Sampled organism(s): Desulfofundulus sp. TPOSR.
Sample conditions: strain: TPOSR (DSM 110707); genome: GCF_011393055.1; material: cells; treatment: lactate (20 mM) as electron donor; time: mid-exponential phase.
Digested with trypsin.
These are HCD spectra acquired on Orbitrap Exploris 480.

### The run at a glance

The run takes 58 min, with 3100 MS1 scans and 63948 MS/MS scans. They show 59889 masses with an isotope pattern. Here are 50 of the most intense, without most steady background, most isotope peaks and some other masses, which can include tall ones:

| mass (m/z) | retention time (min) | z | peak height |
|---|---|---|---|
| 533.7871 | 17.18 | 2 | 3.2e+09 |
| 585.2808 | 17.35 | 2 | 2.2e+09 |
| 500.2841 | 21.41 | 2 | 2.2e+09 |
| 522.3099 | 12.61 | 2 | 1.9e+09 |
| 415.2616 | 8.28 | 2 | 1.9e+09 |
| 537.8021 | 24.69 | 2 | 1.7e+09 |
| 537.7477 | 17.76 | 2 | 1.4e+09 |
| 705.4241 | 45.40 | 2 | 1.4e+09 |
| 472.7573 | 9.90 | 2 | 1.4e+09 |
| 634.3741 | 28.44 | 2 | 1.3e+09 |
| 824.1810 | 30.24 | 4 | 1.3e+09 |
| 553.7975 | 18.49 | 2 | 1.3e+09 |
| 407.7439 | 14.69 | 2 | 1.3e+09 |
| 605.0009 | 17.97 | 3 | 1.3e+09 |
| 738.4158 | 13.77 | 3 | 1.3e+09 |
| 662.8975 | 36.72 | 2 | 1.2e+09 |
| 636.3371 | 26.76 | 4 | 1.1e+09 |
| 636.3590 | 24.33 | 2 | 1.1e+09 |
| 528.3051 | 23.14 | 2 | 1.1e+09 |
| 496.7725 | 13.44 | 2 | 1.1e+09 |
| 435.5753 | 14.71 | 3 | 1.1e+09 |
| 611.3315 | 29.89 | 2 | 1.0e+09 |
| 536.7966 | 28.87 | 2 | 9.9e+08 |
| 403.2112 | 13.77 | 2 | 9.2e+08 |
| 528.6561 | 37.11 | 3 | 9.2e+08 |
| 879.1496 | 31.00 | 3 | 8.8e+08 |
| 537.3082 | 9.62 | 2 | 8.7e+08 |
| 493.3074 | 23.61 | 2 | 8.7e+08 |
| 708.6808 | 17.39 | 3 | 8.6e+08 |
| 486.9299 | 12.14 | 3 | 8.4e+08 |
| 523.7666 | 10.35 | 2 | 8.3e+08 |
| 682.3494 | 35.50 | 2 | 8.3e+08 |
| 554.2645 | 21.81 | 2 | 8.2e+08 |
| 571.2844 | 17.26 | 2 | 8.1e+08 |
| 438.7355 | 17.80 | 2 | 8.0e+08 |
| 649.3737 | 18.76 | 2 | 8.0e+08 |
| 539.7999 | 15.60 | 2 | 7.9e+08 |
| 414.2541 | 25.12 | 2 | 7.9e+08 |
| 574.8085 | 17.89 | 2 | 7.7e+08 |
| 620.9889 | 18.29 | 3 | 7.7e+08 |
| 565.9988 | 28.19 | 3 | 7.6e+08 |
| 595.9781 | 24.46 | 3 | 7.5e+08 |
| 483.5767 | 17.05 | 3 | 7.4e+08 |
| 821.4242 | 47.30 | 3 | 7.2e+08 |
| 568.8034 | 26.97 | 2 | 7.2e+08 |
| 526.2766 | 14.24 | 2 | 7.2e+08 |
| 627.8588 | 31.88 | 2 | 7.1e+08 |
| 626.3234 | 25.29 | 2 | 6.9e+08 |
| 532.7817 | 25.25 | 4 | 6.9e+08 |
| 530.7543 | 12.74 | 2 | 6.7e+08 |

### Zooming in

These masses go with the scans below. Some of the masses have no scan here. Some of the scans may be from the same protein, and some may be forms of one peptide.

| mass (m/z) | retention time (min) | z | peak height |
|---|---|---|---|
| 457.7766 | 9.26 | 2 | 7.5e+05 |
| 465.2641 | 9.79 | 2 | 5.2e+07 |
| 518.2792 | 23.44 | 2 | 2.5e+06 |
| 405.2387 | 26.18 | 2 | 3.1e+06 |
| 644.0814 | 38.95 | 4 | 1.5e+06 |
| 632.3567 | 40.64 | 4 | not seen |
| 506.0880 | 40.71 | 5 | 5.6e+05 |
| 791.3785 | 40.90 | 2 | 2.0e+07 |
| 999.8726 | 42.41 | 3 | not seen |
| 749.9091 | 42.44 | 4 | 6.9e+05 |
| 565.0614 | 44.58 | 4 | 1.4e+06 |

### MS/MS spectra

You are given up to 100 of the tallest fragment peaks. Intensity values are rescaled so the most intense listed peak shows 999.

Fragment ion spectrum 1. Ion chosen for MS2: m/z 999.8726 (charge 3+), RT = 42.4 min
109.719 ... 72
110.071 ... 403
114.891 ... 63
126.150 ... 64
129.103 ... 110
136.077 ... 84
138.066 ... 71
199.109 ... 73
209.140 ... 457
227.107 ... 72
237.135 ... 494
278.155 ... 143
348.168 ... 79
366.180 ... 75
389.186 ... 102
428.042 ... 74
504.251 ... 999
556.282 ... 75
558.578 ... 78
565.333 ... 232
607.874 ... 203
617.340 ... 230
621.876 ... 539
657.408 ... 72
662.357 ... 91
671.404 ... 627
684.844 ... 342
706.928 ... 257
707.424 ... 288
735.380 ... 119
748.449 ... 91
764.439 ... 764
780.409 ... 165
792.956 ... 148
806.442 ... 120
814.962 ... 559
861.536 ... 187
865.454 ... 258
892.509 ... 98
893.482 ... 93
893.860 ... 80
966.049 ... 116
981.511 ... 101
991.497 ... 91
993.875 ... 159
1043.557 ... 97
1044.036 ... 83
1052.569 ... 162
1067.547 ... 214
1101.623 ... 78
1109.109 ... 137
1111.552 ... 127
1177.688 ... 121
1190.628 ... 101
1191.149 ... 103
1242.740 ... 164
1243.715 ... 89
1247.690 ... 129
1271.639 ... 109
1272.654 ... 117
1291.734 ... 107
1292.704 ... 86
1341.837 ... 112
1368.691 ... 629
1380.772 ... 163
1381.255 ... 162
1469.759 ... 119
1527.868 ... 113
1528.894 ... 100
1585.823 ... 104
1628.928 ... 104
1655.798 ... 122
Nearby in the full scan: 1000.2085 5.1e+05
Ranking:
  HVELLRLPGGGLVADTPGFSSLYLPEMK selected as M+1	0.99
From: Small ribosomal subunit biogenesis GTPase RsgA (rsgA, A0A1M6BNR6, Desulfofundulus thermosubterraneus)
Ion assignments: {"y2": 278.155, "y4": 504.251, "y5": 617.340, "y6": 780.409, "y7": 893.482, "y9": 1067.547, "y11": 1271.639, "y12": 1368.691, "y12^2+": 684.844, "y13": 1469.759, "y13^2+": 735.380, "y15": 1655.798, "y19^2+": 991.497, "b2": 237.135, "b3": 366.180, "b6": 748.449, "b7": 861.536, "b11^2+": 565.333, "b12": 1242.740, "b12^2+": 621.876, "b13^2+": 671.404, "b14^2+": 706.928, "b15": 1527.868, "b15^2+": 764.439, "b16": 1628.928, "b16^2+": 814.962, "b21^2+": 1052.569, "b22^2+": 1109.109, "b23^2+": 1190.628, "y1-H2O": 129.103, "y3-H2O": 389.186, "b3-H2O": 348.168, "b16-NH3^2+": 806.442, "b21-H2O^2+": 1043.557, "b21-NH3^2+": 1044.036, "a2": 209.140, "parent-NH3^3+": 993.875, "internal-TP": 199.109, "Imm-H": 110.071, "Imm-Y": 136.077, "b14^2+ M+1": 707.424}

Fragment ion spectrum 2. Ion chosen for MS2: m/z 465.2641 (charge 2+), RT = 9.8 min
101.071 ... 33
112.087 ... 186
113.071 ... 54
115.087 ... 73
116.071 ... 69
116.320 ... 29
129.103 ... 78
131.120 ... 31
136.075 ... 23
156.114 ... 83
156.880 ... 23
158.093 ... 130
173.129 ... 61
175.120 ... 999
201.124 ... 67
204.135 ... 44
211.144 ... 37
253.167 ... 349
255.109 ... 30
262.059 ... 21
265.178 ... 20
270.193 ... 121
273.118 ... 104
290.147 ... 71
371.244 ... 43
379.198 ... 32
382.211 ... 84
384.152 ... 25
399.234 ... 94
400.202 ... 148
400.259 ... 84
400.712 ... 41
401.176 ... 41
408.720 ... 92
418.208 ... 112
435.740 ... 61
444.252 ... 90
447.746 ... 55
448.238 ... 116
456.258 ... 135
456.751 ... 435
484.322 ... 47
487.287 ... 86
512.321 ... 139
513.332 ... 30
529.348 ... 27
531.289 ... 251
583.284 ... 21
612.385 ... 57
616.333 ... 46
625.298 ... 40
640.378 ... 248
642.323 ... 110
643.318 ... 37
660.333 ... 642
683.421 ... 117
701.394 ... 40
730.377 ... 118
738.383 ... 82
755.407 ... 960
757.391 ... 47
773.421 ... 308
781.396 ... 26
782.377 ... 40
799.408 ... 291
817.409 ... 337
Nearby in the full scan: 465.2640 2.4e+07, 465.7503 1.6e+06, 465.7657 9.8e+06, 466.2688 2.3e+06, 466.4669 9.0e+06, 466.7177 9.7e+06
Ranking:
  LRELQDR	0.95
From: Aminodeoxyfutalosine synthase (mqnE, A0A1M6J679, Desulfofundulus thermosubterraneus)
Ion assignments: {"y1": 175.120, "y2": 290.147, "y3": 418.208, "y4": 531.289, "y5": 660.333, "y6^2+": 408.720, "b2": 270.193, "b3": 399.234, "b4": 512.321, "b5": 640.378, "b6": 755.407, "y1-NH3": 158.093, "y2-NH3": 273.118, "y3-NH3": 401.176, "y5-H2O": 642.323, "y6-NH3": 799.408, "b2-NH3": 253.167, "b3-NH3": 382.211, "b6-NH3": 738.383, "a3": 371.244, "a4": 484.322, "a5": 612.385, "parent-H2O^2+": 456.258, "parent-NH3^2+": 456.751, "Imm-Q": 101.071, "Imm-R-NH3": 112.087}

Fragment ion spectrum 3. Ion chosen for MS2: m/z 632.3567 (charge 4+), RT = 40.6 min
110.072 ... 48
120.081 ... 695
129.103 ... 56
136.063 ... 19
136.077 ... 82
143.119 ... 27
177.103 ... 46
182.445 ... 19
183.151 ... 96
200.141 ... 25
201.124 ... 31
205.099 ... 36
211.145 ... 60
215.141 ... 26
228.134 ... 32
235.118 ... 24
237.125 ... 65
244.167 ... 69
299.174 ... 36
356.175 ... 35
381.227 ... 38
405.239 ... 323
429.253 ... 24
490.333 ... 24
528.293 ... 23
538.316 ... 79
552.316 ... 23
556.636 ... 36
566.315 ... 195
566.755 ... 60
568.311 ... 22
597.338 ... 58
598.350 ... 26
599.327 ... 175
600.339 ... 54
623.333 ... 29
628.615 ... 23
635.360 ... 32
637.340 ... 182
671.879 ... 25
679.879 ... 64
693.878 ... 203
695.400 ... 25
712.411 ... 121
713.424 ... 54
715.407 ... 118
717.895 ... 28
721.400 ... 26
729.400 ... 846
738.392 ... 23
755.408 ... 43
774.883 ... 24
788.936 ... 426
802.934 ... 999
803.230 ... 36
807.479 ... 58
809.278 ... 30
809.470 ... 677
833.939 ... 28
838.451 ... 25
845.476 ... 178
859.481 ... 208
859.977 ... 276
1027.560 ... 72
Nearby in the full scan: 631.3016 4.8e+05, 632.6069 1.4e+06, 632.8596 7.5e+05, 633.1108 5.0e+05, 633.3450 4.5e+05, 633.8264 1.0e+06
Ranking:
  LRELQDRTGGFLAFIPLAFHPK	0.99
From: Aminodeoxyfutalosine synthase (mqnE, A0A1M6J679, Desulfofundulus thermosubterraneus)
Ion assignments: {"y2": 244.167, "y3": 381.227, "y4": 528.293, "y5": 599.327, "y6": 712.411, "y7": 809.470, "y7^2+": 405.239, "b6": 755.408, "b11^2+": 637.340, "b12^2+": 693.878, "b13^2+": 729.400, "b14^2+": 802.934, "b15^2+": 859.481, "y1-H2O": 129.103, "internal-GF-CO": 177.103, "internal-IP-CO": 183.151, "internal-GF": 205.099, "internal-IP": 211.145, "internal-HP": 235.118, "internal-AFH": 356.175, "internal-AFIP": 429.253, "Imm-H": 110.072, "Imm-F": 120.081, "b15^2+ M+1": 859.977}

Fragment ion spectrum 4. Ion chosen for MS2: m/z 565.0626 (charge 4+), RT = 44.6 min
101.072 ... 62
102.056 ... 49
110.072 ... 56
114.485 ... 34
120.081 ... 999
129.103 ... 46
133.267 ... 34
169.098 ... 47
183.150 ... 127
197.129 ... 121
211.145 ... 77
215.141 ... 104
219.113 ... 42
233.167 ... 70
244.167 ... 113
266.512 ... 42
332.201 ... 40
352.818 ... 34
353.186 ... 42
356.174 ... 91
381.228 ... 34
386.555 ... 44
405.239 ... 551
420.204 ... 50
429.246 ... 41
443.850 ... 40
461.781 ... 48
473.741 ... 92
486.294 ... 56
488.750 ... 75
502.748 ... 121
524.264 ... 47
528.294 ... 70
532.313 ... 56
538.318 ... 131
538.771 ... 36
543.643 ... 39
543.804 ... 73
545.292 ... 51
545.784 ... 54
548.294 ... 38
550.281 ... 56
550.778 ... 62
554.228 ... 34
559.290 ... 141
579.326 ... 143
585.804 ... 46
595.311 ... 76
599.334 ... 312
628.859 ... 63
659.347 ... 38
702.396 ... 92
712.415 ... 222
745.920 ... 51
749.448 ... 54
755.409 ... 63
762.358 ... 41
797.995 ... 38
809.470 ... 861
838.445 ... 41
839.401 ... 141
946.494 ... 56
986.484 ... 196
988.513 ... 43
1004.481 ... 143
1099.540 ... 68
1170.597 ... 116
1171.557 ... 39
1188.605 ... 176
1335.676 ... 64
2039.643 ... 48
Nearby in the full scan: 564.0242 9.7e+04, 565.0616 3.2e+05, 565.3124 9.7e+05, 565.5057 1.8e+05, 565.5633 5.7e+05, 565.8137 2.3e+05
Relative to scan 3, the neutral mass is about 269.18 Da lighter. The peaks in common include that scan's y2, y3, y4, y5, y6, y7 and y7^2+. Shifted by that mass, divided by the ion's charge: that scan's b11^2+ to 502.748 (b9^2+ here), b12^2+ to 559.290 (b10^2+ here).
Ranking:
  ELQDRTGGFLAFIPLAFHPK	0.99
From: Aminodeoxyfutalosine synthase (mqnE, A0A1M6J679, Desulfofundulus thermosubterraneus)
Ion assignments: {"y2": 244.167, "y3": 381.228, "y4": 528.294, "y5": 599.334, "y6": 712.415, "y7": 809.470, "y7^2+": 405.239, "y8^2+": 461.781, "b9": 1004.481, "b9^2+": 502.748, "b10^2+": 559.290, "b11": 1188.605, "b12": 1335.676, "y1-H2O": 129.103, "b3-H2O": 353.186, "b8-H2O": 839.401, "b8-H2O^2+": 420.204, "b10-H2O^2+": 550.281, "b10-NH3^2+": 550.778, "b11-H2O": 1170.597, "b11-H2O^2+": 585.804, "a1": 102.056, "a2": 215.141, "internal-IP-CO": 183.150, "internal-IP": 211.145, "internal-AF": 219.113, "internal-FLA": 332.201, "internal-AFH": 356.174, "Imm-Q": 101.072, "Imm-H": 110.072, "Imm-F": 120.081}

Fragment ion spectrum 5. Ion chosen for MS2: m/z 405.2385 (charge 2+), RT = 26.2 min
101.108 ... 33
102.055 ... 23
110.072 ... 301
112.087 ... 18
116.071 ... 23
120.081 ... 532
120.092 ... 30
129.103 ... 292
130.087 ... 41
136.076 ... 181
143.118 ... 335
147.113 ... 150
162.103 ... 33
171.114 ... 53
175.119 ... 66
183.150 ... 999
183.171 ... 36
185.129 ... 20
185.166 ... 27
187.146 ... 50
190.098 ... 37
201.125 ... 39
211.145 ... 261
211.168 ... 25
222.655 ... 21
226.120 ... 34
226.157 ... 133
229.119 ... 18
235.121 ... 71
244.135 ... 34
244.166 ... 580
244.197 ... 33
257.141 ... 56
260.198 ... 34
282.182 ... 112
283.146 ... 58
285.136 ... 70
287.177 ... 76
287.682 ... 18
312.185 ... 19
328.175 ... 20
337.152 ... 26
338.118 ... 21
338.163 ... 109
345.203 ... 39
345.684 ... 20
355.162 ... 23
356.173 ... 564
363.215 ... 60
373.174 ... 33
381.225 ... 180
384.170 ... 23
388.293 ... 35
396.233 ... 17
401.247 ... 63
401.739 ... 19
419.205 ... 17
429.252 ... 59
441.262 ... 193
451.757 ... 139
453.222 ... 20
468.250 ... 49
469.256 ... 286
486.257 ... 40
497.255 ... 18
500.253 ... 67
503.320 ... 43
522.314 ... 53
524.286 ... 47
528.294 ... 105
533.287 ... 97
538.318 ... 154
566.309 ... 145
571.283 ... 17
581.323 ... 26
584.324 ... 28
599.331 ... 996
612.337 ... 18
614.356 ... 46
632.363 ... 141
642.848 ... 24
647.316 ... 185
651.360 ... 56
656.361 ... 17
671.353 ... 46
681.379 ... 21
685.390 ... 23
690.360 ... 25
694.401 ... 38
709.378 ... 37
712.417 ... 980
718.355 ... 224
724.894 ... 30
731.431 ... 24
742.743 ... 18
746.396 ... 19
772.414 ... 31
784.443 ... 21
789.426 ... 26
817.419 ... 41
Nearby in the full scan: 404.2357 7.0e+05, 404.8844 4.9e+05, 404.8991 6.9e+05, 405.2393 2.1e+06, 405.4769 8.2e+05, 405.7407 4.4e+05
Relative to scan 4, this peptide measures about 1447.76 Da lighter. The peaks in common include that scan's y2, y3, y4, y5 and y6.
Ranking:
  PLAFHPK	0.99
From: Aminodeoxyfutalosine synthase (mqnE, A0A1M6J679, Desulfofundulus thermosubterraneus)
Ion assignments: {"y1": 147.113, "y2": 244.166, "y3": 381.225, "y4": 528.294, "y5": 599.331, "y6": 712.417, "b2": 211.145, "b3": 282.182, "b4": 429.252, "b5": 566.309, "y1-H2O": 129.103, "y1-NH3": 130.087, "y2-H2O": 226.157, "y3-H2O": 363.215, "a2": 183.150, "a5": 538.318, "parent-H2O^2+": 396.233, "internal-LA": 185.129, "internal-HP": 235.121, "internal-FH-CO": 257.141, "internal-FH": 285.136, "internal-AFH": 356.173, "internal-LAFH": 469.256, "Imm-K": 101.108, "Imm-H": 110.072, "Imm-F": 120.081}

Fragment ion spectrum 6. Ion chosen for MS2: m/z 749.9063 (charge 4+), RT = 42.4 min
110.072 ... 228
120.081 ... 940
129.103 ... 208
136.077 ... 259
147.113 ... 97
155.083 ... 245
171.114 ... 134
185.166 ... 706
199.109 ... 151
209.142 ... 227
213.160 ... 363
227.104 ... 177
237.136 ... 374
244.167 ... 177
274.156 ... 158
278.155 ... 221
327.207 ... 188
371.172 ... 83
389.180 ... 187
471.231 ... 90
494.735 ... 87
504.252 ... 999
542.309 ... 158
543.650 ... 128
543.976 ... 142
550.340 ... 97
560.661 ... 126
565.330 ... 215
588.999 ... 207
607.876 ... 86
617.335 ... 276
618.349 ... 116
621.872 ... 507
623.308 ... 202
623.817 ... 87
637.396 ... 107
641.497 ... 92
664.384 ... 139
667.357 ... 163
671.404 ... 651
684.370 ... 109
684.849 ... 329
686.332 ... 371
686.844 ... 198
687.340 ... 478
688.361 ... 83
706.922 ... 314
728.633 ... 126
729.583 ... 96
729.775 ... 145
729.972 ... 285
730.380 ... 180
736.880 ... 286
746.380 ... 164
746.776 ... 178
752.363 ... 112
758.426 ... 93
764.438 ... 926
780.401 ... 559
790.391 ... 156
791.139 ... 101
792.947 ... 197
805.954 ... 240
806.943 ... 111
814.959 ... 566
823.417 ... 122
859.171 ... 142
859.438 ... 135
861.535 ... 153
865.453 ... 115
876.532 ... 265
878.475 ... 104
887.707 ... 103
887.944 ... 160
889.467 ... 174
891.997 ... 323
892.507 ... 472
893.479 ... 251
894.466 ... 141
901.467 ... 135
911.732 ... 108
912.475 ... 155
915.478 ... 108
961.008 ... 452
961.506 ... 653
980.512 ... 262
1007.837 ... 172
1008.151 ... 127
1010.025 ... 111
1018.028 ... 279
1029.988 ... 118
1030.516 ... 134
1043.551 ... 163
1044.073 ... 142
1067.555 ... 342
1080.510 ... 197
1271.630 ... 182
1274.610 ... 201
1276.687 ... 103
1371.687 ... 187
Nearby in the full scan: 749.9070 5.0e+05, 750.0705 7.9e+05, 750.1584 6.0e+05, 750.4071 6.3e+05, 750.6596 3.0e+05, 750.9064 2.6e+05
Ranking:
  HVELLRLPGGGLVADTPGFSSLYLPEMK	0.99
From: Small ribosomal subunit biogenesis GTPase RsgA (rsgA, A0A1M6BNR6, Desulfofundulus thermosubterraneus)
Ion assignments: {"y1": 147.113, "y2": 278.155, "y4": 504.252, "y5": 617.335, "y6": 780.401, "y7": 893.479, "y8": 980.512, "y9": 1067.555, "y11": 1271.630, "y12^2+": 684.849, "b2": 237.136, "b7": 861.535, "b11^2+": 565.330, "b12^2+": 621.872, "b13^2+": 671.404, "b14^2+": 706.922, "b15^2+": 764.438, "b16^2+": 814.959, "b16^3+": 543.650, "b18^2+": 891.997, "y1-H2O": 129.103, "y3-H2O": 389.180, "b16-H2O^2+": 805.954, "b21-H2O^2+": 1043.551, "a2": 209.142, "internal-PG": 155.083, "internal-GL": 171.114, "internal-LV-CO": 185.166, "internal-TP": 199.109, "internal-LV": 213.160, "internal-PE": 227.104, "internal-GGLV": 327.207, "internal-LPEM": 471.231, "Imm-H": 110.072, "Imm-F": 120.081, "Imm-Y": 136.077}

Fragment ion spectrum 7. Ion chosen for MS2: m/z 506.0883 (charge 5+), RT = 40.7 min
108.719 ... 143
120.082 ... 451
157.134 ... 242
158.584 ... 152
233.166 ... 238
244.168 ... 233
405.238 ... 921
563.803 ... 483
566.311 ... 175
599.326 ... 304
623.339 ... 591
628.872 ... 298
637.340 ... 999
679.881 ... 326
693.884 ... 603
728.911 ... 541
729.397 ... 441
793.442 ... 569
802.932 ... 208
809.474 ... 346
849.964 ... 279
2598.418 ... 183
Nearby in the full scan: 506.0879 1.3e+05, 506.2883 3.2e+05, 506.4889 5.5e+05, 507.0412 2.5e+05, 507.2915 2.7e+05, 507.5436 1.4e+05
The same neutral mass as scan 3, in a different charge state and at about the same time. Shared peaks include that scan's b11^2+, b12^2+, b13^2+, b14^2+, y2, y5, y7 and y7^2+.
Ranking:
  LRELQDRTGGFLAFIPLAFHPK	0.90
From: Aminodeoxyfutalosine synthase (mqnE, A0A1M6J679, Desulfofundulus thermosubterraneus)
Ion assignments: {"y2": 244.168, "y5": 599.326, "y7": 809.474, "y7^2+": 405.238, "b10^2+": 563.803, "b11^2+": 637.340, "b12^2+": 693.884, "b13^2+": 729.397, "b14^2+": 802.932, "b5-NH3": 623.339, "internal-PLAFH": 566.311, "Imm-F": 120.082}

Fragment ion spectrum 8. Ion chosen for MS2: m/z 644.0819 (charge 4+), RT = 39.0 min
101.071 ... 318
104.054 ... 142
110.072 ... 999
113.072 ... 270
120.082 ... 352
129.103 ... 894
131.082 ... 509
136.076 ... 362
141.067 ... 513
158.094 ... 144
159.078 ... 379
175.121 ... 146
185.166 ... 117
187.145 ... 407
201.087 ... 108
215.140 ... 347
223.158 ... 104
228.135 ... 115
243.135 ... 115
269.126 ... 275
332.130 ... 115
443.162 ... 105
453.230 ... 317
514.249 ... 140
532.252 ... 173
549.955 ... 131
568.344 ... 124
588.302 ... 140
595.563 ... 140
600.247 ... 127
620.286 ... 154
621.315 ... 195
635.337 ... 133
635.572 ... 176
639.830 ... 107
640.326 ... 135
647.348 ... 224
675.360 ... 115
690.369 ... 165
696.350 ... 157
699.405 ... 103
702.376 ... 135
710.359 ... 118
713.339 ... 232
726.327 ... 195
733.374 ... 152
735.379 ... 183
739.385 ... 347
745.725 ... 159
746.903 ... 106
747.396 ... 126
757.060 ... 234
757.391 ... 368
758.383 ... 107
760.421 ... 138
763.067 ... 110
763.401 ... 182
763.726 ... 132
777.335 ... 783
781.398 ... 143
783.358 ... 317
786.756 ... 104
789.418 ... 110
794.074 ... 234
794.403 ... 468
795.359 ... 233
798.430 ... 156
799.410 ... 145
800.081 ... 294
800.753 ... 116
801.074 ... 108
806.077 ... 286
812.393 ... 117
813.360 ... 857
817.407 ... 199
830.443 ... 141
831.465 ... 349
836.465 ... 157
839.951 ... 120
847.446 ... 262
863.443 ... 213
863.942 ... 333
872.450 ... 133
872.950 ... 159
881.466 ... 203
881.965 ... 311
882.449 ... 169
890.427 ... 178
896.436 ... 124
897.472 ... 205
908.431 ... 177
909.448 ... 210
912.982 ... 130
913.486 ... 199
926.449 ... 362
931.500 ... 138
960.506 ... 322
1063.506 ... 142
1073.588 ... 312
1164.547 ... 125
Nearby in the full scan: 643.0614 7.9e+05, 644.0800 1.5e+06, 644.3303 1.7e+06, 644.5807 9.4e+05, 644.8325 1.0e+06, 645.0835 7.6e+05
Ranking: unassigned

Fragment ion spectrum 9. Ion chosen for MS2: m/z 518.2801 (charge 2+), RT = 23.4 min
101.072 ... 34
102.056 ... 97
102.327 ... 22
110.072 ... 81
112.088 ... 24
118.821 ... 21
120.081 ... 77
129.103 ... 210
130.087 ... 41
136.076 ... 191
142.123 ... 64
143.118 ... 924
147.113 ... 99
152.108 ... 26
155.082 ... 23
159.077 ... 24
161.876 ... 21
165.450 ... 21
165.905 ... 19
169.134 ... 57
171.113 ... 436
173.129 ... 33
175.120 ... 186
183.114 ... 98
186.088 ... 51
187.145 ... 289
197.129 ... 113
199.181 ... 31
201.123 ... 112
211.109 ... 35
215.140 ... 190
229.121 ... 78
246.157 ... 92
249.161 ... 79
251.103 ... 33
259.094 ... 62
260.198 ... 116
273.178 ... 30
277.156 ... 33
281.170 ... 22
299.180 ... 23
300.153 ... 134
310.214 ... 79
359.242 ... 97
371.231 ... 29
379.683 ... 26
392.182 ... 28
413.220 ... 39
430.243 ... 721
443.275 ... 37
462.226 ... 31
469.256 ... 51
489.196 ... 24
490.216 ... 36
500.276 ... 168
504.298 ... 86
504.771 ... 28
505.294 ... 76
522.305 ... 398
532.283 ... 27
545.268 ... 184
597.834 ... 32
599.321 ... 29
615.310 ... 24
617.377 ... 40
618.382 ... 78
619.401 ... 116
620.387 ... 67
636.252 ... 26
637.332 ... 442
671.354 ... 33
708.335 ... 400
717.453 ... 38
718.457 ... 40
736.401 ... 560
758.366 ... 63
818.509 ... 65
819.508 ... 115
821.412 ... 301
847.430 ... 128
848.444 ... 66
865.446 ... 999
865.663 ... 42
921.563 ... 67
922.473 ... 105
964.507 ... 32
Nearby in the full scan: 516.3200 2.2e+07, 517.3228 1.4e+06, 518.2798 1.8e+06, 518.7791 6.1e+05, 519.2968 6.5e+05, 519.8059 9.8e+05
Ranking:
  AVEVDYLAR	0.99
From: Aminodeoxyfutalosine synthase (mqnE, A0A1M6J679, Desulfofundulus thermosubterraneus)
Ion assignments: {"y1": 175.120, "y2": 246.157, "y3": 359.242, "y4": 522.305, "y5": 637.332, "y6": 736.401, "y7": 865.446, "y8": 964.507, "b2": 171.113, "b3": 300.153, "y4-H2O": 504.298, "y7-H2O": 847.430, "a2": 143.118, "internal-VE-CO": 201.123, "internal-VE-H2O": 211.109, "internal-VE": 229.121, "internal-YL-CO": 249.161, "internal-YL": 277.156, "internal-DYL": 392.182, "Imm-E": 102.056, "Imm-R-NH3": 112.088, "Imm-Y": 136.076}

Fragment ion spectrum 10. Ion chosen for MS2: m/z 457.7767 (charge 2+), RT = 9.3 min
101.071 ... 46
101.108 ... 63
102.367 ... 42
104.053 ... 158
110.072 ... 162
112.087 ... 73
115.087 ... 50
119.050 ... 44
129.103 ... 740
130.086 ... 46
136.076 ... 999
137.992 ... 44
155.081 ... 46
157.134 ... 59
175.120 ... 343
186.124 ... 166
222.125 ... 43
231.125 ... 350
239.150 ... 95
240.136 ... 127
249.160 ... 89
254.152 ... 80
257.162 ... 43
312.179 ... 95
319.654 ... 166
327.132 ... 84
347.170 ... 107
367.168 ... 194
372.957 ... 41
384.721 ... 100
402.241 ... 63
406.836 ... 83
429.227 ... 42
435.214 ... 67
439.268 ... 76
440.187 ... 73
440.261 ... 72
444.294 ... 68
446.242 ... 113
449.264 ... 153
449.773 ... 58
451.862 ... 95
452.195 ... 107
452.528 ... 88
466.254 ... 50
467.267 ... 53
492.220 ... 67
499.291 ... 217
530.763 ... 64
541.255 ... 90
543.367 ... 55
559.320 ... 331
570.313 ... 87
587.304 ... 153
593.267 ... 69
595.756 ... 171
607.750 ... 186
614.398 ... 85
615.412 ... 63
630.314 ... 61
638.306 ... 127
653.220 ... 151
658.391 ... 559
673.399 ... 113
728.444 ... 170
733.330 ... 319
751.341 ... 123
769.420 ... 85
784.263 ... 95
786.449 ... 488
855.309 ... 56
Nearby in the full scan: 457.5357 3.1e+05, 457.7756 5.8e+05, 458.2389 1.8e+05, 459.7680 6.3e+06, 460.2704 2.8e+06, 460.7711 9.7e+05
Ranking:
  KQVLVGDR	0.99
From: Small ribosomal subunit biogenesis GTPase RsgA (rsgA, A0A1M6BNR6, Desulfofundulus thermosubterraneus)
Ion assignments: {"y1": 175.120, "y3": 347.170, "y4": 446.242, "y5": 559.320, "y6": 658.391, "y7": 786.449, "b2": 257.162, "y7-NH3": 769.420, "y7-H2O^2+": 384.721, "b2-H2O": 239.150, "b2-NH3": 240.136, "a1": 101.108, "parent-NH3^2+": 449.264, "Imm-Q": 101.071, "Imm-R-NH3": 112.087}

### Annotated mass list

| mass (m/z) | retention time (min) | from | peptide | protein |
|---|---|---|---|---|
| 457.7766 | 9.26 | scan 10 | KQVLVGDR | rsgA |
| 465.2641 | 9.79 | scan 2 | LRELQDR | mqnE |
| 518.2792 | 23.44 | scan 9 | AVEVDYLAR | mqnE |
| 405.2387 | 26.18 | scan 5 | PLAFHPK | mqnE |
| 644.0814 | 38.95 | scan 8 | unlabelled | - |
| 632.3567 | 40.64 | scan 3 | LRELQDRTGGFLAFIPLAFHPK | mqnE |
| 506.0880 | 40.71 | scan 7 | LRELQDRTGGFLAFIPLAFHPK | mqnE |
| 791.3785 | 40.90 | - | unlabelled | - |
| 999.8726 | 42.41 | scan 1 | HVELLRLPGGGLVADTPGFSSLYLPEMK selected as M+1 | rsgA |
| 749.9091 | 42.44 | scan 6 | HVELLRLPGGGLVADTPGFSSLYLPEMK | rsgA |
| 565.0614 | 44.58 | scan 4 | ELQDRTGGFLAFIPLAFHPK | mqnE |

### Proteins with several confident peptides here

- Scans 1, 6 and 10: 2 peptides of Small ribosomal subunit biogenesis GTPase RsgA (rsgA, A0A1M6BNR6, Desulfofundulus thermosubterraneus). These scans cover residues 37-44 and 200-227 of its 291 residues.
- Scans 2, 3, 4, 5, 7 and 9: 5 peptides of Aminodeoxyfutalosine synthase (mqnE, A0A1M6J679, Desulfofundulus thermosubterraneus). These scans cover residues 147-155 and 238-259 of its 368 residues.